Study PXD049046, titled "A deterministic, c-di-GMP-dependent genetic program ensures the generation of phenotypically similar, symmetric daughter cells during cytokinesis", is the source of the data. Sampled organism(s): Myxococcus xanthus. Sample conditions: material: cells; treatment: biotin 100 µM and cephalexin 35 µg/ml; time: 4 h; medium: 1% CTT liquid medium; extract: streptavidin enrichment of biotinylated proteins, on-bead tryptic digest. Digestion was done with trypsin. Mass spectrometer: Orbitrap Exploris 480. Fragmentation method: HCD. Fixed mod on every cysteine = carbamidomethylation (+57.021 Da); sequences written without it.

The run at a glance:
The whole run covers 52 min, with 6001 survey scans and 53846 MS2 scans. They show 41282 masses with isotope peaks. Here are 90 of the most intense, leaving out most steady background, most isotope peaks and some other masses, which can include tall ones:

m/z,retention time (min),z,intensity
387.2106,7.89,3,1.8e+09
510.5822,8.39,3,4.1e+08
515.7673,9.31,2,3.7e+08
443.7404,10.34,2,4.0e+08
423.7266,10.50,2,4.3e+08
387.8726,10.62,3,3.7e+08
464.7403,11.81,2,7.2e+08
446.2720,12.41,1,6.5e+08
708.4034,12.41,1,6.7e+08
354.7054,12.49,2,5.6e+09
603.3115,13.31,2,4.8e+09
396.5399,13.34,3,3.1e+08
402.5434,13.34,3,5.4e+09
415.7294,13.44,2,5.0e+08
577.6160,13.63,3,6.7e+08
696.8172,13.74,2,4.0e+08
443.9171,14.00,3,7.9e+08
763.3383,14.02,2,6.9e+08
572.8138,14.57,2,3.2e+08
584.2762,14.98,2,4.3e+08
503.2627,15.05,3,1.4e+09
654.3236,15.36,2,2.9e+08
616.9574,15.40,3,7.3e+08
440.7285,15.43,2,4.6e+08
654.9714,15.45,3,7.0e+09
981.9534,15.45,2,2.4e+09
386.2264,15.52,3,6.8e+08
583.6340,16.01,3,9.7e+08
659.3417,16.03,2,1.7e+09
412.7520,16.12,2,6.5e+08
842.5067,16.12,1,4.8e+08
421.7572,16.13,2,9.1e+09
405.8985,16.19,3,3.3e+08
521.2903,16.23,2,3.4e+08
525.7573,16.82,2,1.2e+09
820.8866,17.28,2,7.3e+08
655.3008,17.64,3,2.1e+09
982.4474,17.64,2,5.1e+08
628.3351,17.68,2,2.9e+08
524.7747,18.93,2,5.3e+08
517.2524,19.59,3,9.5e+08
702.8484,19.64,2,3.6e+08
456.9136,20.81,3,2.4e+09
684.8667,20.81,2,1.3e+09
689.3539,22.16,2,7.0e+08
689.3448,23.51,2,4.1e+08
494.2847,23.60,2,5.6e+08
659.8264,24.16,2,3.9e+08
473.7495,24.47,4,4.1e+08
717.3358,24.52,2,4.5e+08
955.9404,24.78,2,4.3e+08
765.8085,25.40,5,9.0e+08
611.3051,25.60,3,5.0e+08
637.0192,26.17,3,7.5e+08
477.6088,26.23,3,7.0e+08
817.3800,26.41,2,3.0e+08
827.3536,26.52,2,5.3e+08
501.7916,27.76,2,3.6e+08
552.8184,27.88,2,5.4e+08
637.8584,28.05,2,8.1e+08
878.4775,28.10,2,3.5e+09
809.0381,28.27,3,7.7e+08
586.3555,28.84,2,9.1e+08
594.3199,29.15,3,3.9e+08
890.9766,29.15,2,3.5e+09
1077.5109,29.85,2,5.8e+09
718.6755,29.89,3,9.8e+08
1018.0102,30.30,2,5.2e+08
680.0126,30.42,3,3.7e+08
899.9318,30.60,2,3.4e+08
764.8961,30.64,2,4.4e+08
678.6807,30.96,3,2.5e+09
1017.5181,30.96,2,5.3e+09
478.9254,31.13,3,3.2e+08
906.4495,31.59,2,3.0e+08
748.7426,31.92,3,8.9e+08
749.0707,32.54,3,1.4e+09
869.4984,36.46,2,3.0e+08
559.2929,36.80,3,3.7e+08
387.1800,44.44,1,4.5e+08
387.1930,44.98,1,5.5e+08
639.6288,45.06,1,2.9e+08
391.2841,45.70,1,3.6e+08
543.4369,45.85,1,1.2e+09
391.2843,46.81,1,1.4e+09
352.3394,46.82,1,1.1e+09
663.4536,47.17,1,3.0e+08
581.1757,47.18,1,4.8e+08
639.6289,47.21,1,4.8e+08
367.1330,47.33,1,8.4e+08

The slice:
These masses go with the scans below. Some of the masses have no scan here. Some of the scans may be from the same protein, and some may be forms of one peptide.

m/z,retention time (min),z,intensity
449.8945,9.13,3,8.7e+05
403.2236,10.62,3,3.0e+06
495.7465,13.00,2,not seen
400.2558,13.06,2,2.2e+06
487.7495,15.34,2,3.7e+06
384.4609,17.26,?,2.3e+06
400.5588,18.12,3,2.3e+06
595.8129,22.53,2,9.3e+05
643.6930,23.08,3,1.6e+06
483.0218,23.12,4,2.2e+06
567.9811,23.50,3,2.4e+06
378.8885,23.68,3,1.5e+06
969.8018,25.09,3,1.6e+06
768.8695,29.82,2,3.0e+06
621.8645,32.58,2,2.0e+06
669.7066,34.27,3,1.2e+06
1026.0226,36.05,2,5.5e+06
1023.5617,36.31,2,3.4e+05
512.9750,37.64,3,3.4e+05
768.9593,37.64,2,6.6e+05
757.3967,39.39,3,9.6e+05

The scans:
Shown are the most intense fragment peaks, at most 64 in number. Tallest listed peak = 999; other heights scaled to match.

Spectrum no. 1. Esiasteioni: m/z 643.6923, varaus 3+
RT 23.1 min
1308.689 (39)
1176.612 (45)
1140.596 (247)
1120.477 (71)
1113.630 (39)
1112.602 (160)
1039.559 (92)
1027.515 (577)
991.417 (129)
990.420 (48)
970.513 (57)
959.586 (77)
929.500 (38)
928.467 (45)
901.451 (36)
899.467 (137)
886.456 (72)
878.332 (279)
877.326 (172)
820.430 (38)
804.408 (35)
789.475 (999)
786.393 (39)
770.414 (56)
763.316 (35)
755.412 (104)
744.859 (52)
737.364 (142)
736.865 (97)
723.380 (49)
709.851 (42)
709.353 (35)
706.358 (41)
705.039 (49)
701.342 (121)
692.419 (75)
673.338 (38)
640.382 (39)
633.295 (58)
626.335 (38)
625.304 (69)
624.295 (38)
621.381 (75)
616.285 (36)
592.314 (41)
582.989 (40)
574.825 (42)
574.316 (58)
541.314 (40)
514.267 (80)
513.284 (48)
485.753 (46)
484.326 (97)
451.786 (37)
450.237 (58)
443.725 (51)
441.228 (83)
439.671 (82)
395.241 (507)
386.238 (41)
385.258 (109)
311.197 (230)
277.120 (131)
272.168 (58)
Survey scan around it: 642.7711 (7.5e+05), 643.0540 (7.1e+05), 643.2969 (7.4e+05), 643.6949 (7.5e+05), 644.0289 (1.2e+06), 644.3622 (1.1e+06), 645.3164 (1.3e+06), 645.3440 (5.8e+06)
Proposed peptide: ARVDVVDSGAGIPAHVLPR
Posterior probability: 99%
Alternatives: none
Protein: histidine kinase (BHS09_34390, A0AAE6G682)
Peak assignments:
789.475	y7
1027.515	b11
395.241	y7++
1140.596	b12
311.197	y5++
899.467	b9
385.258	y3
755.412	b7
484.326	y4
441.228	b9-H2O++
514.267	b11++
959.586	y9
621.381	y5
692.419	y6
450.237	b9++
272.168	y2
970.513	b10
723.380	b15++
485.753	b10++
541.314	b5
1308.689	b14
640.382	b6
929.500	y18++
451.786	y8++

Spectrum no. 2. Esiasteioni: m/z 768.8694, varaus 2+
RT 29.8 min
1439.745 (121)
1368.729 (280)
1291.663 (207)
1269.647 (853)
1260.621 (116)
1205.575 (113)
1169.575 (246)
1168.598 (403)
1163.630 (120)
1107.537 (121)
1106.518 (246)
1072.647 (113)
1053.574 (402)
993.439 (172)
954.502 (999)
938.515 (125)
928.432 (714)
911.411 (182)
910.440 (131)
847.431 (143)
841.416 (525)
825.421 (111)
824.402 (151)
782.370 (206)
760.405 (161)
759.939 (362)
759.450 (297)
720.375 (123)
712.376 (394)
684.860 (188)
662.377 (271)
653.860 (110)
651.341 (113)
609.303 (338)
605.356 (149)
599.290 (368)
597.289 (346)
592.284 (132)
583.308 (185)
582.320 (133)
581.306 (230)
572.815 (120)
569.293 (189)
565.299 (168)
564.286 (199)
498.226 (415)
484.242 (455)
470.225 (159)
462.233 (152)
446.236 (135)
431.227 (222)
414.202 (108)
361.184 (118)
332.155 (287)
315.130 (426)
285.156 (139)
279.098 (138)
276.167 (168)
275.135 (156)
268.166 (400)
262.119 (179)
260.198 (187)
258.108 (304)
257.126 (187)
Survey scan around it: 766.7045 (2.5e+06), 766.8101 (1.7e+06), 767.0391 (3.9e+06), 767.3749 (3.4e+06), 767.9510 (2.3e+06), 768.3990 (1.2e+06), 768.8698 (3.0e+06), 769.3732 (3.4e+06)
Proposed peptide: YAFNLPDDGLVGQQ
Posterior probability: 90%
Alternatives: none
Protein: 1,4-dihydroxy-2-naphthoyl-CoA synthase (menB, A0A4Y6B1Y3)
Peak assignments:
928.432	y9
315.130	y3-NH3
597.289	internal PDDGLV
609.303	b5
258.108	y2-NH3
332.155	y3
1106.518	b10
581.306	a5
431.227	y4
257.126	y2-H2O
911.411	y9-NH3
993.439	b9
275.135	y2
285.156	internal VGQ
592.284	b5-NH3
910.440	y9-H2O
1205.575	b11
414.202	y4-NH3

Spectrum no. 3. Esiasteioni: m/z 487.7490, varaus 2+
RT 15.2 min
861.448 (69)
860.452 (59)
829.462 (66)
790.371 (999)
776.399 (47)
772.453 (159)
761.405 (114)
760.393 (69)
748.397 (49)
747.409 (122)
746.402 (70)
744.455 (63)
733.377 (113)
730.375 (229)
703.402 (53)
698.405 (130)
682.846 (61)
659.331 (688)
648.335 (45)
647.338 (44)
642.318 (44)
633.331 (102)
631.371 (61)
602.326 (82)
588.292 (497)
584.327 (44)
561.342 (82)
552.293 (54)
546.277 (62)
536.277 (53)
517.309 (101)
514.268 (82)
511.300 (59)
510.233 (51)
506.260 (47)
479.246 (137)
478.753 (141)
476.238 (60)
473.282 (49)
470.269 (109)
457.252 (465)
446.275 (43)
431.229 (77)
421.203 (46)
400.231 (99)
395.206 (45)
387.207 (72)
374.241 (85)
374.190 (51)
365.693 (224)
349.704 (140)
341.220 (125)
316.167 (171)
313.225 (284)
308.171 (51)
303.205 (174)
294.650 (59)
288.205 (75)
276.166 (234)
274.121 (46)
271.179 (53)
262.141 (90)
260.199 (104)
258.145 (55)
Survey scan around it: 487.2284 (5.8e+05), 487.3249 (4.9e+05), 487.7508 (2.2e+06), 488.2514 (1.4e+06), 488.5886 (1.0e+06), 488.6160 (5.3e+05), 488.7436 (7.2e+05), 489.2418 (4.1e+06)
Proposed peptide: AIMAMGPQR
Posterior probability: 99%
Alternatives: none
Protein: Sugar kinase (BHS09_18345, A0AAE6KSY1)
Peak assignments:
790.371	y7
659.331	y6
588.292	y5
457.252	y4
316.167	b3
400.231	y3
387.207	b4
294.650	y5++

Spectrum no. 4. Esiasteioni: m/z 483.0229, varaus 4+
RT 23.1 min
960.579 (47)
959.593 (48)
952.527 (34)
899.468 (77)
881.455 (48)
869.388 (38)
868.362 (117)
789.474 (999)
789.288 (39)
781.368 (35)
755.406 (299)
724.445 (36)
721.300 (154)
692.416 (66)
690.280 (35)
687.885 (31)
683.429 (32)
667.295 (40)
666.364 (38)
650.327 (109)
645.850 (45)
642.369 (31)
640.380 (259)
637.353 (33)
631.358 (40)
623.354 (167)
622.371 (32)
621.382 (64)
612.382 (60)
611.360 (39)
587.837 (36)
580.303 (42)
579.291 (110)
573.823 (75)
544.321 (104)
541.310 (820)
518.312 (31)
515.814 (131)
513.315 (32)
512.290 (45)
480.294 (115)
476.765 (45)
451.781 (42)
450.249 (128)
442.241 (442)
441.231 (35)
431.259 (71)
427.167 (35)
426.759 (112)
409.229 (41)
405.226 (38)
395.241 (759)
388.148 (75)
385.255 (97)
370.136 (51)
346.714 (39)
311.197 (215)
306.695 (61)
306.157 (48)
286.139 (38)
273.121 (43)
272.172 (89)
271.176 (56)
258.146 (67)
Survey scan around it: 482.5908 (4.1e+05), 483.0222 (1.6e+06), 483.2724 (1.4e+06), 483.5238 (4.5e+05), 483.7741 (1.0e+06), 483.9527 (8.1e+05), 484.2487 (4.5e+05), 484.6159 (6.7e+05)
Same neutral mass as scan 1, at another charge and at about the same time. Recurring here: scan 1's y3, y5, y5++, y6, y7, y7++, y8++ and y9.
Proposed peptide: ARVDVVDSGAGIPAHVLPR
Posterior probability: 99%
Alternatives: none
Protein: histidine kinase (BHS09_34390, A0AAE6G682)
Peak assignments:
789.474	y7
541.310	b5
395.241	y7++
442.241	b4
755.406	b7
640.380	b6
311.197	y5++
623.354	b6-NH3
515.814	y10++
480.294	y9++
544.321	y11++
385.255	y3
272.172	y2
899.468	b9
692.416	y6
621.382	y5
612.382	a6
959.593	y9
881.455	b9-H2O
306.157	internal PAH
645.850	b14-H2O++
273.121	internal SGAG
451.781	y8++
346.714	y6++
405.226	internal PAHV
587.837	y12++
441.231	b9-H2O++
513.315	a5
622.371	b6-H2O
518.312	internal PAHVL

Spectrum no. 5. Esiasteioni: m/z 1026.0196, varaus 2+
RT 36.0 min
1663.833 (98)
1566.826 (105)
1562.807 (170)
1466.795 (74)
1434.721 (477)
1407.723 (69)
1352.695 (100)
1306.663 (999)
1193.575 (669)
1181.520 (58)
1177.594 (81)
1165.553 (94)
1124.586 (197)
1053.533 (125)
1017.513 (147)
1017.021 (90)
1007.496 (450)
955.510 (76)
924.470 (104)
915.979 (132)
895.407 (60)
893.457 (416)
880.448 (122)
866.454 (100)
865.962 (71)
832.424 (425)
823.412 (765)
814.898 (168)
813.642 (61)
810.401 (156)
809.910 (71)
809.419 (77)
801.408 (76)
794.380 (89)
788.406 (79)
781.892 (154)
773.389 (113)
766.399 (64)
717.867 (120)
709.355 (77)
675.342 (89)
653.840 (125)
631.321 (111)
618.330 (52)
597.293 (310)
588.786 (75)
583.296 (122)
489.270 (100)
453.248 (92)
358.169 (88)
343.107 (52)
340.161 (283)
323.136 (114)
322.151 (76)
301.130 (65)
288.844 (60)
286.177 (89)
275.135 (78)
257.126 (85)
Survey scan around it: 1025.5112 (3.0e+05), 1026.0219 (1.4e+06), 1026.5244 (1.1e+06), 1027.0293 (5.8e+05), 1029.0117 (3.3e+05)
Proposed peptide: unassigned

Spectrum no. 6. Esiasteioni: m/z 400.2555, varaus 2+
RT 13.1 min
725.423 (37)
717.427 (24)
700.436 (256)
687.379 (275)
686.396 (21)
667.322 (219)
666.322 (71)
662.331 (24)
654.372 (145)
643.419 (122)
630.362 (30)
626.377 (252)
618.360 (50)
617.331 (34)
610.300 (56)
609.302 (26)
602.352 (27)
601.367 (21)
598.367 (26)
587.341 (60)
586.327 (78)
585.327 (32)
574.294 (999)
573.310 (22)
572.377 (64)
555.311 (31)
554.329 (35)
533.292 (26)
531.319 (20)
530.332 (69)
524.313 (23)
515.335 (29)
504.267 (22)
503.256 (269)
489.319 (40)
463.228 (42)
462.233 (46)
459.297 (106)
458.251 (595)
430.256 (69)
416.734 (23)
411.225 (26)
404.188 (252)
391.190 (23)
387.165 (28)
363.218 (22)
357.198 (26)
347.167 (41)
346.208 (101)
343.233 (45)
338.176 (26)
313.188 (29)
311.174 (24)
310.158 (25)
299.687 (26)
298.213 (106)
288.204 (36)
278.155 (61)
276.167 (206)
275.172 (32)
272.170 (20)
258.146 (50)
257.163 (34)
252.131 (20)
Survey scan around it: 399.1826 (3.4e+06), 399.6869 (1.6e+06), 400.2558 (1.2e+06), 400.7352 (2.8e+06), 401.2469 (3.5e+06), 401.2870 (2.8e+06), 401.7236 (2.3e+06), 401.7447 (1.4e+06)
Proposed peptide: VGALIAQK
Posterior probability: 99%
Alternatives: none
Protein: Large ribosomal subunit protein uL18 (rplR, Q1D759)
Peak assignments:
700.436	y7
643.419	y6
459.297	y4
346.208	y3
572.377	y5
258.146	y2-NH3
257.163	y2-H2O
275.172	y2

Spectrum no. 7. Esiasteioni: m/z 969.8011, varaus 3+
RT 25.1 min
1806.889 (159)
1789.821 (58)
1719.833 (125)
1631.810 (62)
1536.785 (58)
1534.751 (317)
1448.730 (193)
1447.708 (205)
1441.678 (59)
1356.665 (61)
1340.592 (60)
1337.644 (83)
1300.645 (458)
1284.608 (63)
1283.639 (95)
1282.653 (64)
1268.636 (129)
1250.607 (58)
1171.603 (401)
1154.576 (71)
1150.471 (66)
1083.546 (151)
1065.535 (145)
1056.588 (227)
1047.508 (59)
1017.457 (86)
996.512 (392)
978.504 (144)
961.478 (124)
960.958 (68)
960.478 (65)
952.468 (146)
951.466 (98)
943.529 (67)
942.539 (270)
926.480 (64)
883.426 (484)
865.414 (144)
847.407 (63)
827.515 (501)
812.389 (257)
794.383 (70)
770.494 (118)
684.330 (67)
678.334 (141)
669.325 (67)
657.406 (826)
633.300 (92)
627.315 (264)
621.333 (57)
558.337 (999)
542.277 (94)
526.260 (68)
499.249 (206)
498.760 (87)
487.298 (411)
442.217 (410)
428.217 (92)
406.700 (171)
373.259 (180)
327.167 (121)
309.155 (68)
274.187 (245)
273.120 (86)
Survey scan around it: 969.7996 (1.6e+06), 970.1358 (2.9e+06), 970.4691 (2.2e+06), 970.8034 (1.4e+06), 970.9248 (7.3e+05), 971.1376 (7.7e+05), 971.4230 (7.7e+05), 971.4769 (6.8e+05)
Proposed peptide: none found

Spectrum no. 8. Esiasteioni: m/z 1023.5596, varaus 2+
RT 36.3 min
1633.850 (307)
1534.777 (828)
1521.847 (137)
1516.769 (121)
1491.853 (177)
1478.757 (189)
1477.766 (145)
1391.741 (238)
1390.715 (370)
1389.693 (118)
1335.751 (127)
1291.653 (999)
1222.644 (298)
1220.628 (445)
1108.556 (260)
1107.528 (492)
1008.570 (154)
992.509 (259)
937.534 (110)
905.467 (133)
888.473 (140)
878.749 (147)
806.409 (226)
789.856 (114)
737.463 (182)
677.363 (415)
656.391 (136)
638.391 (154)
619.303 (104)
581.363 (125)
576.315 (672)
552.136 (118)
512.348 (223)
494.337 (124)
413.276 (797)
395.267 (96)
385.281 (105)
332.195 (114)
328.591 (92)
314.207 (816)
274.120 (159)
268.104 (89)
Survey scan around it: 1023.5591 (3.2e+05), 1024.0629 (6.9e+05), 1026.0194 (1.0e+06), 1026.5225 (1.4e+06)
Proposed peptide: SLLVVGSVALDSVETPFGQK
Posterior probability: 99%
Alternatives: none
Protein: Sugar kinase (BHS09_18345, A0AAE6KSY1)
Peak assignments:
1291.653	y12
1534.777	y15
314.207	b3
413.276	b4
576.315	y5
1107.528	y10
1220.628	y11
677.363	y6
1390.715	y13
1633.850	y16
992.509	y9
806.409	y7
512.348	b5
737.463	b8-H2O
638.391	b7-H2O
1477.766	y14
656.391	b7
905.467	y8
494.337	b5-H2O
1516.769	y15-H2O
332.195	y3
385.281	a4
395.267	b4-H2O

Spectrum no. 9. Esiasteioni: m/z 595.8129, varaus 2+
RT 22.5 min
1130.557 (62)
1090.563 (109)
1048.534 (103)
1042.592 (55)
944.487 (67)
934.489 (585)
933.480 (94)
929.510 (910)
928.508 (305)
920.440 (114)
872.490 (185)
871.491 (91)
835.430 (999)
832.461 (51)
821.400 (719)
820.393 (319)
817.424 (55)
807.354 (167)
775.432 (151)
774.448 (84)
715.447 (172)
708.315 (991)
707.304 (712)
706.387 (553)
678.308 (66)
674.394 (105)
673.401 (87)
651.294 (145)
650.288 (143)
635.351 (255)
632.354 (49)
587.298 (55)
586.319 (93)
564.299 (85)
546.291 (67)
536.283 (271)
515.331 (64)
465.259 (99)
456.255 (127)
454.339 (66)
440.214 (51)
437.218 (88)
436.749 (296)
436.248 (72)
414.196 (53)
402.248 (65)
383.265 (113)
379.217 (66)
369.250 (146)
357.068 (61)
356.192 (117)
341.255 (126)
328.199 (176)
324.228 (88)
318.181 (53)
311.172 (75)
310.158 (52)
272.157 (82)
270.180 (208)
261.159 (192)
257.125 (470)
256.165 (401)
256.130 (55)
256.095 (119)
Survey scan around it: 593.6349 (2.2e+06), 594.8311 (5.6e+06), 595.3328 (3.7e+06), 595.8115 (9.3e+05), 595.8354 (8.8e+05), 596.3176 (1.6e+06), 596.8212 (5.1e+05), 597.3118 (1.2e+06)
Proposed peptide: AANVEAVVFDR
Posterior probability: 99%
Alternatives: none
Protein: Large ribosomal subunit protein uL18 (rplR, Q1D759)
Peak assignments:
835.430	y7
934.489	y8
706.387	y6
257.125	b3
536.283	y4
635.351	y5
270.180	internal AVV
328.199	a4
356.192	b4
1048.534	y9
437.218	y3
587.298	prec-NH3++
817.424	y7-H2O
318.181	y5++
414.196	internal ANVE
Further peaks fit a co-eluting peptide: VGVLLGGMSAER, 2+, precursor 594.82. Ions: b3 256.165, b4 369.250, y6 650.288, y8 820.393, y9 933.480

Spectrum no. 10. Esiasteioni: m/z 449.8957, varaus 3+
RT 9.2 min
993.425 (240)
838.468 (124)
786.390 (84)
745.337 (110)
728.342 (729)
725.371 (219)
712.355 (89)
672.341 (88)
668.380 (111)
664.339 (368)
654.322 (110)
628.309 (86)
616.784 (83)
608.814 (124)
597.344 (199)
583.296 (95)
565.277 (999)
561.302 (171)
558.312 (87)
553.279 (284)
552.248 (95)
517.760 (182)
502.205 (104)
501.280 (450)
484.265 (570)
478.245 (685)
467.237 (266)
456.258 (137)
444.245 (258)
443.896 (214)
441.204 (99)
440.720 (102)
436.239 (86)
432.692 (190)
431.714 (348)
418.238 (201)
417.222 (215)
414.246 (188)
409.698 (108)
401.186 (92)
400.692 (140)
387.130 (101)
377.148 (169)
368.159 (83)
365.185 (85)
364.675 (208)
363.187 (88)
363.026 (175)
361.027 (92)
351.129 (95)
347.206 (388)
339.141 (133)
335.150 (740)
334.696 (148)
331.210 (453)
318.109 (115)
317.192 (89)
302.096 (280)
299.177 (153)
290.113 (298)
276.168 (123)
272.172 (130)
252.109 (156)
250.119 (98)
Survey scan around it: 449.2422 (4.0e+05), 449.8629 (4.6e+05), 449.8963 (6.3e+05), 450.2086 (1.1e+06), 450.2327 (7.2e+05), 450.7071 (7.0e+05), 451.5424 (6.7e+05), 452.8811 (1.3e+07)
Proposed peptide: ELATAHAAHEAAR
Posterior probability: 99%
Alternatives: none
Protein: Sec-independent protein translocase protein TatC (tatC, A0AAE6G4U1)
Peak assignments:
565.277	y5-H2O
431.714	y8++
553.279	y11++
467.237	y9++
725.371	y7
443.896	prec-H2O+++
517.760	y10++
654.322	y6
583.296	y5
317.192	y3
363.187	y7++

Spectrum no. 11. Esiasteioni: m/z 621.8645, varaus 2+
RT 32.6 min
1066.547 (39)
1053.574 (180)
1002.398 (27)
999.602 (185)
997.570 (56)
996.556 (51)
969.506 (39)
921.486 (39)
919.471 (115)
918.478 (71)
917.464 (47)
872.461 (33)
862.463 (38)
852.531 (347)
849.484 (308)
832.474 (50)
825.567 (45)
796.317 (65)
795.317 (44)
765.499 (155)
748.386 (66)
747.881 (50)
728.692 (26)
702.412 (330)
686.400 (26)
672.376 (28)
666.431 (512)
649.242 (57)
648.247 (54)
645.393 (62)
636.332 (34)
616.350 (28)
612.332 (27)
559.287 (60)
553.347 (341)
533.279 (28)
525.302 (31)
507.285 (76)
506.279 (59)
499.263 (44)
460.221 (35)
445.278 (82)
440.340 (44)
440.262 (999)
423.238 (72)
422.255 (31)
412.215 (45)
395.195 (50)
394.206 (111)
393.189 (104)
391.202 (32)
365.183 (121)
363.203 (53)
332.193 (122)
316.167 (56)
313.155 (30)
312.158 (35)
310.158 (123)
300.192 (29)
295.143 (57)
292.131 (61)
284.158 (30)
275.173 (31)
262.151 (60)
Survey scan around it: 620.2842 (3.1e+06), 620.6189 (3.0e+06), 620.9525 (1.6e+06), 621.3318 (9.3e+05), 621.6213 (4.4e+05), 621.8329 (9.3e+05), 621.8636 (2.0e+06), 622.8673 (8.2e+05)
Proposed peptide: GSVFSVLLPPAR
Posterior probability: 99%
Alternatives: none
Protein: histidine kinase (BHS09_34390, A0AAE6G682)
Peak assignments:
440.262	y4
666.431	y6
852.531	y8
553.347	y5
999.602	y9
765.499	y7
423.238	y4-NH3
559.287	b6-H2O
997.570	b10
363.203	a4
460.221	b5-H2O
391.202	b4
300.192	internal SVL
672.376	b7-H2O
Further peaks fit a co-eluting peptide: TSGFFGSLLGAGK, 2+, precursor 621.33. Ions: y3 275.173, y4 332.193, y5 445.278, y7 645.393, y8 702.412, y9 849.484, y10 996.556, y11 1053.574

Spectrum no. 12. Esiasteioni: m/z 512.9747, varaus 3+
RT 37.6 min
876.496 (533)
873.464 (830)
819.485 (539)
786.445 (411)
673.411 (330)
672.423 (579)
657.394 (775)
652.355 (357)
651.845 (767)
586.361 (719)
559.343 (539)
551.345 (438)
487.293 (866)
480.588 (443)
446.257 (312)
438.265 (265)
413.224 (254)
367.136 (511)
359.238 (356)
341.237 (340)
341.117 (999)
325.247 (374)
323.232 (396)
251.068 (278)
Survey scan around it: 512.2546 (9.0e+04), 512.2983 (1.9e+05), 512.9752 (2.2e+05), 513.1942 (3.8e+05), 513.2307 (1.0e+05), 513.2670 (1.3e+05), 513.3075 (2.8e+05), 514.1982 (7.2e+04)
Proposed peptide: VAVAPLLSEAVQLAR
Posterior probability: 99%
Alternatives: none
Protein: histidine kinase (BHS09_29255, A0AAE6KUZ7)
Peak assignments:
487.293	y4
873.464	y8
657.394	y6
586.361	y5
551.345	b6
786.445	y7
359.238	y3
438.265	b5

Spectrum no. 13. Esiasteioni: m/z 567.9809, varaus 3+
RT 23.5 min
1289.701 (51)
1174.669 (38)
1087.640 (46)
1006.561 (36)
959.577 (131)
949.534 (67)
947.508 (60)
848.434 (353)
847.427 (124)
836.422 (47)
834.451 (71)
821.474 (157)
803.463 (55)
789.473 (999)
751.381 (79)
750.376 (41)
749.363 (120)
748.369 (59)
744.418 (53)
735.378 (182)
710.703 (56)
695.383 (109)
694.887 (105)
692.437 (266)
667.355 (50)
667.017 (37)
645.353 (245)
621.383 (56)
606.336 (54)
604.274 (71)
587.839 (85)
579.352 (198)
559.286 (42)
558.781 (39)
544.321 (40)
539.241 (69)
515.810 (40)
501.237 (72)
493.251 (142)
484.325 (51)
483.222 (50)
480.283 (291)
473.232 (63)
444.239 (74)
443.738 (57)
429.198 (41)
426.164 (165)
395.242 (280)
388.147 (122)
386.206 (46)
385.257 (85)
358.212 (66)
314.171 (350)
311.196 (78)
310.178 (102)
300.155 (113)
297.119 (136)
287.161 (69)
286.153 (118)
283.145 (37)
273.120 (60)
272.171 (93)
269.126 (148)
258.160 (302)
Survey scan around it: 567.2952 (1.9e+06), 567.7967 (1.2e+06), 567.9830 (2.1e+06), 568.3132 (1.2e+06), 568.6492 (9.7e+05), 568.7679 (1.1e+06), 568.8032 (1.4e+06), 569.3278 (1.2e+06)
Relative to scan 1, the neutral mass is about 227.13 Da lighter. Recurring here: scan 1's y2, y3, y4, y5, y5++, y7, y7++ and y9. Moved by the same mass: that scan's b5 to 314.171 (b3 here).
Proposed peptide: VDVVDSGAGIPAHVLPR
Posterior probability: 99%
Alternatives: none
Protein: histidine kinase (BHS09_34390, A0AAE6G682)
Peak assignments:
789.473	y7
314.171	b3
395.242	y7++
645.353	y13++
959.577	y9
695.383	y14++ M+1
694.887	y14++
272.171	y2
587.839	y12++
385.257	y3
311.196	y5++
273.120	internal SGAG
621.383	y5
744.418	y15++
484.325	y4
1289.701	y13
1087.640	y11
429.198	internal DVVD
544.321	y11++
515.810	y10++
1174.669	y12

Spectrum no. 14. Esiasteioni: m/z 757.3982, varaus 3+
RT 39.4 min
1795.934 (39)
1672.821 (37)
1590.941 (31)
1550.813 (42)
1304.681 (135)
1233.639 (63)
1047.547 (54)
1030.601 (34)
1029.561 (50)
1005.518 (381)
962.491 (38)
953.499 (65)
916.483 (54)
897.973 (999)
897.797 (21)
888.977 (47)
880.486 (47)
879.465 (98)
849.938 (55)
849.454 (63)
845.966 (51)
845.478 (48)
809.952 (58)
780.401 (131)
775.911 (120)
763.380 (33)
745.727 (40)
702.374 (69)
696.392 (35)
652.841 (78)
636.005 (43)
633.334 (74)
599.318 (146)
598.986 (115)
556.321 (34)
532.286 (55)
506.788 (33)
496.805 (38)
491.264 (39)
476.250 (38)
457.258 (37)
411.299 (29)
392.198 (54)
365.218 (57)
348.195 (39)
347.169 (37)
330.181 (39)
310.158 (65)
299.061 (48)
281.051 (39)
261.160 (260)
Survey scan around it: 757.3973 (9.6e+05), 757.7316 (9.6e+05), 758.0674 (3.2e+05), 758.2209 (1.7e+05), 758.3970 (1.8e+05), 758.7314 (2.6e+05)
Proposed peptide: no confident match

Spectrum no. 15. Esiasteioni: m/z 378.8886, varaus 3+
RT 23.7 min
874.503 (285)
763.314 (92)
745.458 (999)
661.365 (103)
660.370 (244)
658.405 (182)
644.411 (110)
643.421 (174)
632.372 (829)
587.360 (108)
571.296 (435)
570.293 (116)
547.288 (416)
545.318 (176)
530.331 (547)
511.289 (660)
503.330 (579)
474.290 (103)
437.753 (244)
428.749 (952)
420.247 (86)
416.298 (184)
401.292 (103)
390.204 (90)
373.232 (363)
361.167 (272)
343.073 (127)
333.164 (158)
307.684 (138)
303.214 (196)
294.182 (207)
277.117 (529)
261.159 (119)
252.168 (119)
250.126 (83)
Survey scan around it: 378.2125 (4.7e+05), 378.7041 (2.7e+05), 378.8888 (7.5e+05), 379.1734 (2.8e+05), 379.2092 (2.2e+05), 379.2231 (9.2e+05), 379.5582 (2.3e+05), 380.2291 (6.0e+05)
Proposed peptide: LFELESLKR
Posterior probability: 99%
Alternatives: none
Protein: histidine kinase (MXAN_3606, Q1D6C9)
Peak assignments:
745.458	y6
428.749	y7-H2O++
632.372	y5
511.289	y8++
503.330	y4
277.117	internal FE
373.232	y6++
874.503	y7
437.753	y7++
303.214	y2
416.298	y3
307.684	y5-H2O++
261.159	b2
252.168	y4++
390.204	b3

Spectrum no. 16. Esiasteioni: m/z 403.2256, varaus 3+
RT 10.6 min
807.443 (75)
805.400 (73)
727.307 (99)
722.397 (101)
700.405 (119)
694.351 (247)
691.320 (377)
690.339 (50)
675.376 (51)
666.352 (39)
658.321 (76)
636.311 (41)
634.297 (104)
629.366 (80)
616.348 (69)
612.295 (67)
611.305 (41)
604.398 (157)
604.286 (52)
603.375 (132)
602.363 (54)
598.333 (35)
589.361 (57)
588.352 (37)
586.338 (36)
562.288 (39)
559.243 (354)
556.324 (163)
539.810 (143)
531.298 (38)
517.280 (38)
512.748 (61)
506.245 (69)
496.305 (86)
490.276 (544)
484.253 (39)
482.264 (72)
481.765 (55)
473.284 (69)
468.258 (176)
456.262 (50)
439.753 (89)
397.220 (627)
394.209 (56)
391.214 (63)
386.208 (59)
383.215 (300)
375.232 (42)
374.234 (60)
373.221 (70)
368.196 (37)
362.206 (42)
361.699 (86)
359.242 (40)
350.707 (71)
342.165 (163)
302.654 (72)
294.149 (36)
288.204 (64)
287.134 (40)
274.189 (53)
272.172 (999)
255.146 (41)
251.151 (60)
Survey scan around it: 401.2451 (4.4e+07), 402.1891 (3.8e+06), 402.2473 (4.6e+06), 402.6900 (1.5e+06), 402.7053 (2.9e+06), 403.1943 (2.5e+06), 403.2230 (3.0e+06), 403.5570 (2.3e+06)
Proposed peptide: EVTRPEIHAR
Posterior probability: 90%
Alternatives: none
Protein: Sugar kinase (BHS09_18345, A0AAE6KSY1)
Peak assignments:
397.220	prec-H2O+++
490.276	y8++
383.215	y3
694.351	b6-H2O
468.258	b4-H2O
539.810	y9++
722.397	y6
439.753	y7++
496.305	y4
361.699	y6++
807.443	b7-H2O
481.765	b8++
484.253	internal TRPE
531.298	y9-NH3++
517.280	b9++

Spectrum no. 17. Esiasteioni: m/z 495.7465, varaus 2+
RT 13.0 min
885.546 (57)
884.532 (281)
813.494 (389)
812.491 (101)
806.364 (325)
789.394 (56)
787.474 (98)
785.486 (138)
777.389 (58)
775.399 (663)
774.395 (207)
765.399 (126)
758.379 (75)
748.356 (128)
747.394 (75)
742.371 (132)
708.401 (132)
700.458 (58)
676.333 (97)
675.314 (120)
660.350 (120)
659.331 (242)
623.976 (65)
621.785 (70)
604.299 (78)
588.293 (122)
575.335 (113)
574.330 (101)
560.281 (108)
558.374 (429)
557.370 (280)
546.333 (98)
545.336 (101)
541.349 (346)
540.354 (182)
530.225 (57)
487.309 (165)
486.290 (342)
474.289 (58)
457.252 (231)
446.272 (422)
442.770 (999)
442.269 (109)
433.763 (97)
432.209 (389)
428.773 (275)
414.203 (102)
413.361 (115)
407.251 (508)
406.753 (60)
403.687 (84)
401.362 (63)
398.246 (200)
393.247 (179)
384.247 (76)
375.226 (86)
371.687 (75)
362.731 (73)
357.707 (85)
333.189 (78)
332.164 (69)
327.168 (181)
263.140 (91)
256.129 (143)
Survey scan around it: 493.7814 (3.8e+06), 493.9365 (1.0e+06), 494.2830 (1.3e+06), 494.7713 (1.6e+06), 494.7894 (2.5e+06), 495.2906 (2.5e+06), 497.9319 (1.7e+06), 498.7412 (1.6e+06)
Compared with scan 3, the neutral mass is about 16.00 Da heavier. Shared peaks include scan 3's y4, y5 and y6. Shifted by that mass: that scan's b3 to 332.164, y7 to 806.364.
Proposed peptide: AIM[Oxidation]AMGPQR
Posterior probability: 90%
Alternatives: none
Protein: Sugar kinase (BHS09_18345, A0AAE6KSY1)
Peak assignments:
806.364	y7
659.331	y6
457.252	y4
742.371	y7-CH4SO
588.293	y5
403.687	y7++
371.687	y7-CH4SO++
332.164	b3

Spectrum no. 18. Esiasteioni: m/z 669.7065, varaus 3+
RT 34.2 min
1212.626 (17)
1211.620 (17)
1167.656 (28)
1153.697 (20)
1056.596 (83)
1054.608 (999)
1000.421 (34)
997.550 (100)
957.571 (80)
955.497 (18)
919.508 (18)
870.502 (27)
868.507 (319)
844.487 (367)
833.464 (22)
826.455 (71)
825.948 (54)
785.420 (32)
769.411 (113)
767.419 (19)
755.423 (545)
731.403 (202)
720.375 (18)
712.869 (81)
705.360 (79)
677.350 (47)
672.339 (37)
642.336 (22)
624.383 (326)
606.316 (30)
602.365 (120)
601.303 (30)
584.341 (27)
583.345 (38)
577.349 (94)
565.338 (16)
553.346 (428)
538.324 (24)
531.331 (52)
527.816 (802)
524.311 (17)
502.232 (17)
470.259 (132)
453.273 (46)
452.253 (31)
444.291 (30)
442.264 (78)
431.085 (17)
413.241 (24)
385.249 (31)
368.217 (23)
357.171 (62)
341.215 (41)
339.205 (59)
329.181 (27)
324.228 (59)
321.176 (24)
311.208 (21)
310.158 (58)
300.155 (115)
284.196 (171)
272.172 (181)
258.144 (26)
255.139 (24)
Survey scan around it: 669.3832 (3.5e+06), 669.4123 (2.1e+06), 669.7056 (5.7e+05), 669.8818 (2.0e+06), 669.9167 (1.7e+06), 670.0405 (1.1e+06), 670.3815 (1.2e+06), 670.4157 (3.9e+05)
Proposed peptide: GLSVIIAAAGGAAHLPGMVSSK
Posterior probability: 90%
Alternatives: none
Protein: N5-carboxyaminoimidazole ribonucleotide mutase (purE, Q1D9B9)
Peak assignments:
769.411	y17++
712.869	y16++
705.360	y7
826.455	y18++ M+1
339.205	b4-H2O
825.948	y18++
677.350	y15++
606.316	y13++
258.144	b3
321.176	y3
955.497	y9
1212.626	y13 M+1
1211.620	y13
Further peaks fit a co-eluting peptide: GLIGEIMAPAIPR, 2+, precursor 669.38. Ions: y2 272.172, b3 284.196, b5 470.259, y5 553.346, b6 583.345, y6 624.383, y7 755.423, b8 785.420, y8 868.507, y9 997.550, y11 1167.656

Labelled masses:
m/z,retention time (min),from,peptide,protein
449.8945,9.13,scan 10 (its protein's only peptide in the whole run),ELATAHAAHEAAR,tatC (rests on one peptide)
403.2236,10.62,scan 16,EVTRPEIHAR,Sugar kinase (A0AAE6KSY1)
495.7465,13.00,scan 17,AIM[Oxidation]AMGPQR,Sugar kinase (A0AAE6KSY1)
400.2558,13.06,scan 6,VGALIAQK,rplR
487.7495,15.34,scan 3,AIMAMGPQR,Sugar kinase (A0AAE6KSY1)
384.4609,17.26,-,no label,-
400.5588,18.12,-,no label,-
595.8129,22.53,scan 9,AANVEAVVFDR,rplR
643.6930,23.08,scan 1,ARVDVVDSGAGIPAHVLPR,histidine kinase (A0AAE6G682)
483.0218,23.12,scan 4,ARVDVVDSGAGIPAHVLPR,histidine kinase (A0AAE6G682)
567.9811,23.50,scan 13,VDVVDSGAGIPAHVLPR,histidine kinase (A0AAE6G682)
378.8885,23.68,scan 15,LFELESLKR,histidine kinase (Q1D6C9)
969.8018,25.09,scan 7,no label,-
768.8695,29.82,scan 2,YAFNLPDDGLVGQQ,menB
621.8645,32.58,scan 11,GSVFSVLLPPAR,histidine kinase (A0AAE6G682)
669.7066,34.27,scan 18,GLSVIIAAAGGAAHLPGMVSSK,purE
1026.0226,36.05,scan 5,no label,-
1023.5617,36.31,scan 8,SLLVVGSVALDSVETPFGQK,Sugar kinase (A0AAE6KSY1)
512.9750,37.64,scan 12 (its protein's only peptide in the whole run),VAVAPLLSEAVQLAR,histidine kinase (A0AAE6KUZ7) (rests on one peptide)
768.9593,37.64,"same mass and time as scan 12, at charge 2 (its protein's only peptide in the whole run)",VAVAPLLSEAVQLAR,histidine kinase (A0AAE6KUZ7) (rests on one peptide)
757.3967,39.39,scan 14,no label,-

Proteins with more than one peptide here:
- Scans 1, 4, 11 and 13: 3 peptides of histidine kinase (BHS09_34390, A0AAE6G682). These scans cover residues 604-622 and 664-675 of its 842 residues.
- Scans 3, 8, 16 and 17: 3 peptides of Sugar kinase (BHS09_18345, A0AAE6KSY1). These scans cover residues 2-21, 189-197 and 281-290 of its 308 residues.
- Scans 6 and 9: 2 peptides of Large ribosomal subunit protein uL18 (rplR, Q1D759). These scans cover residues 75-82 and 85-95 of its 118 residues.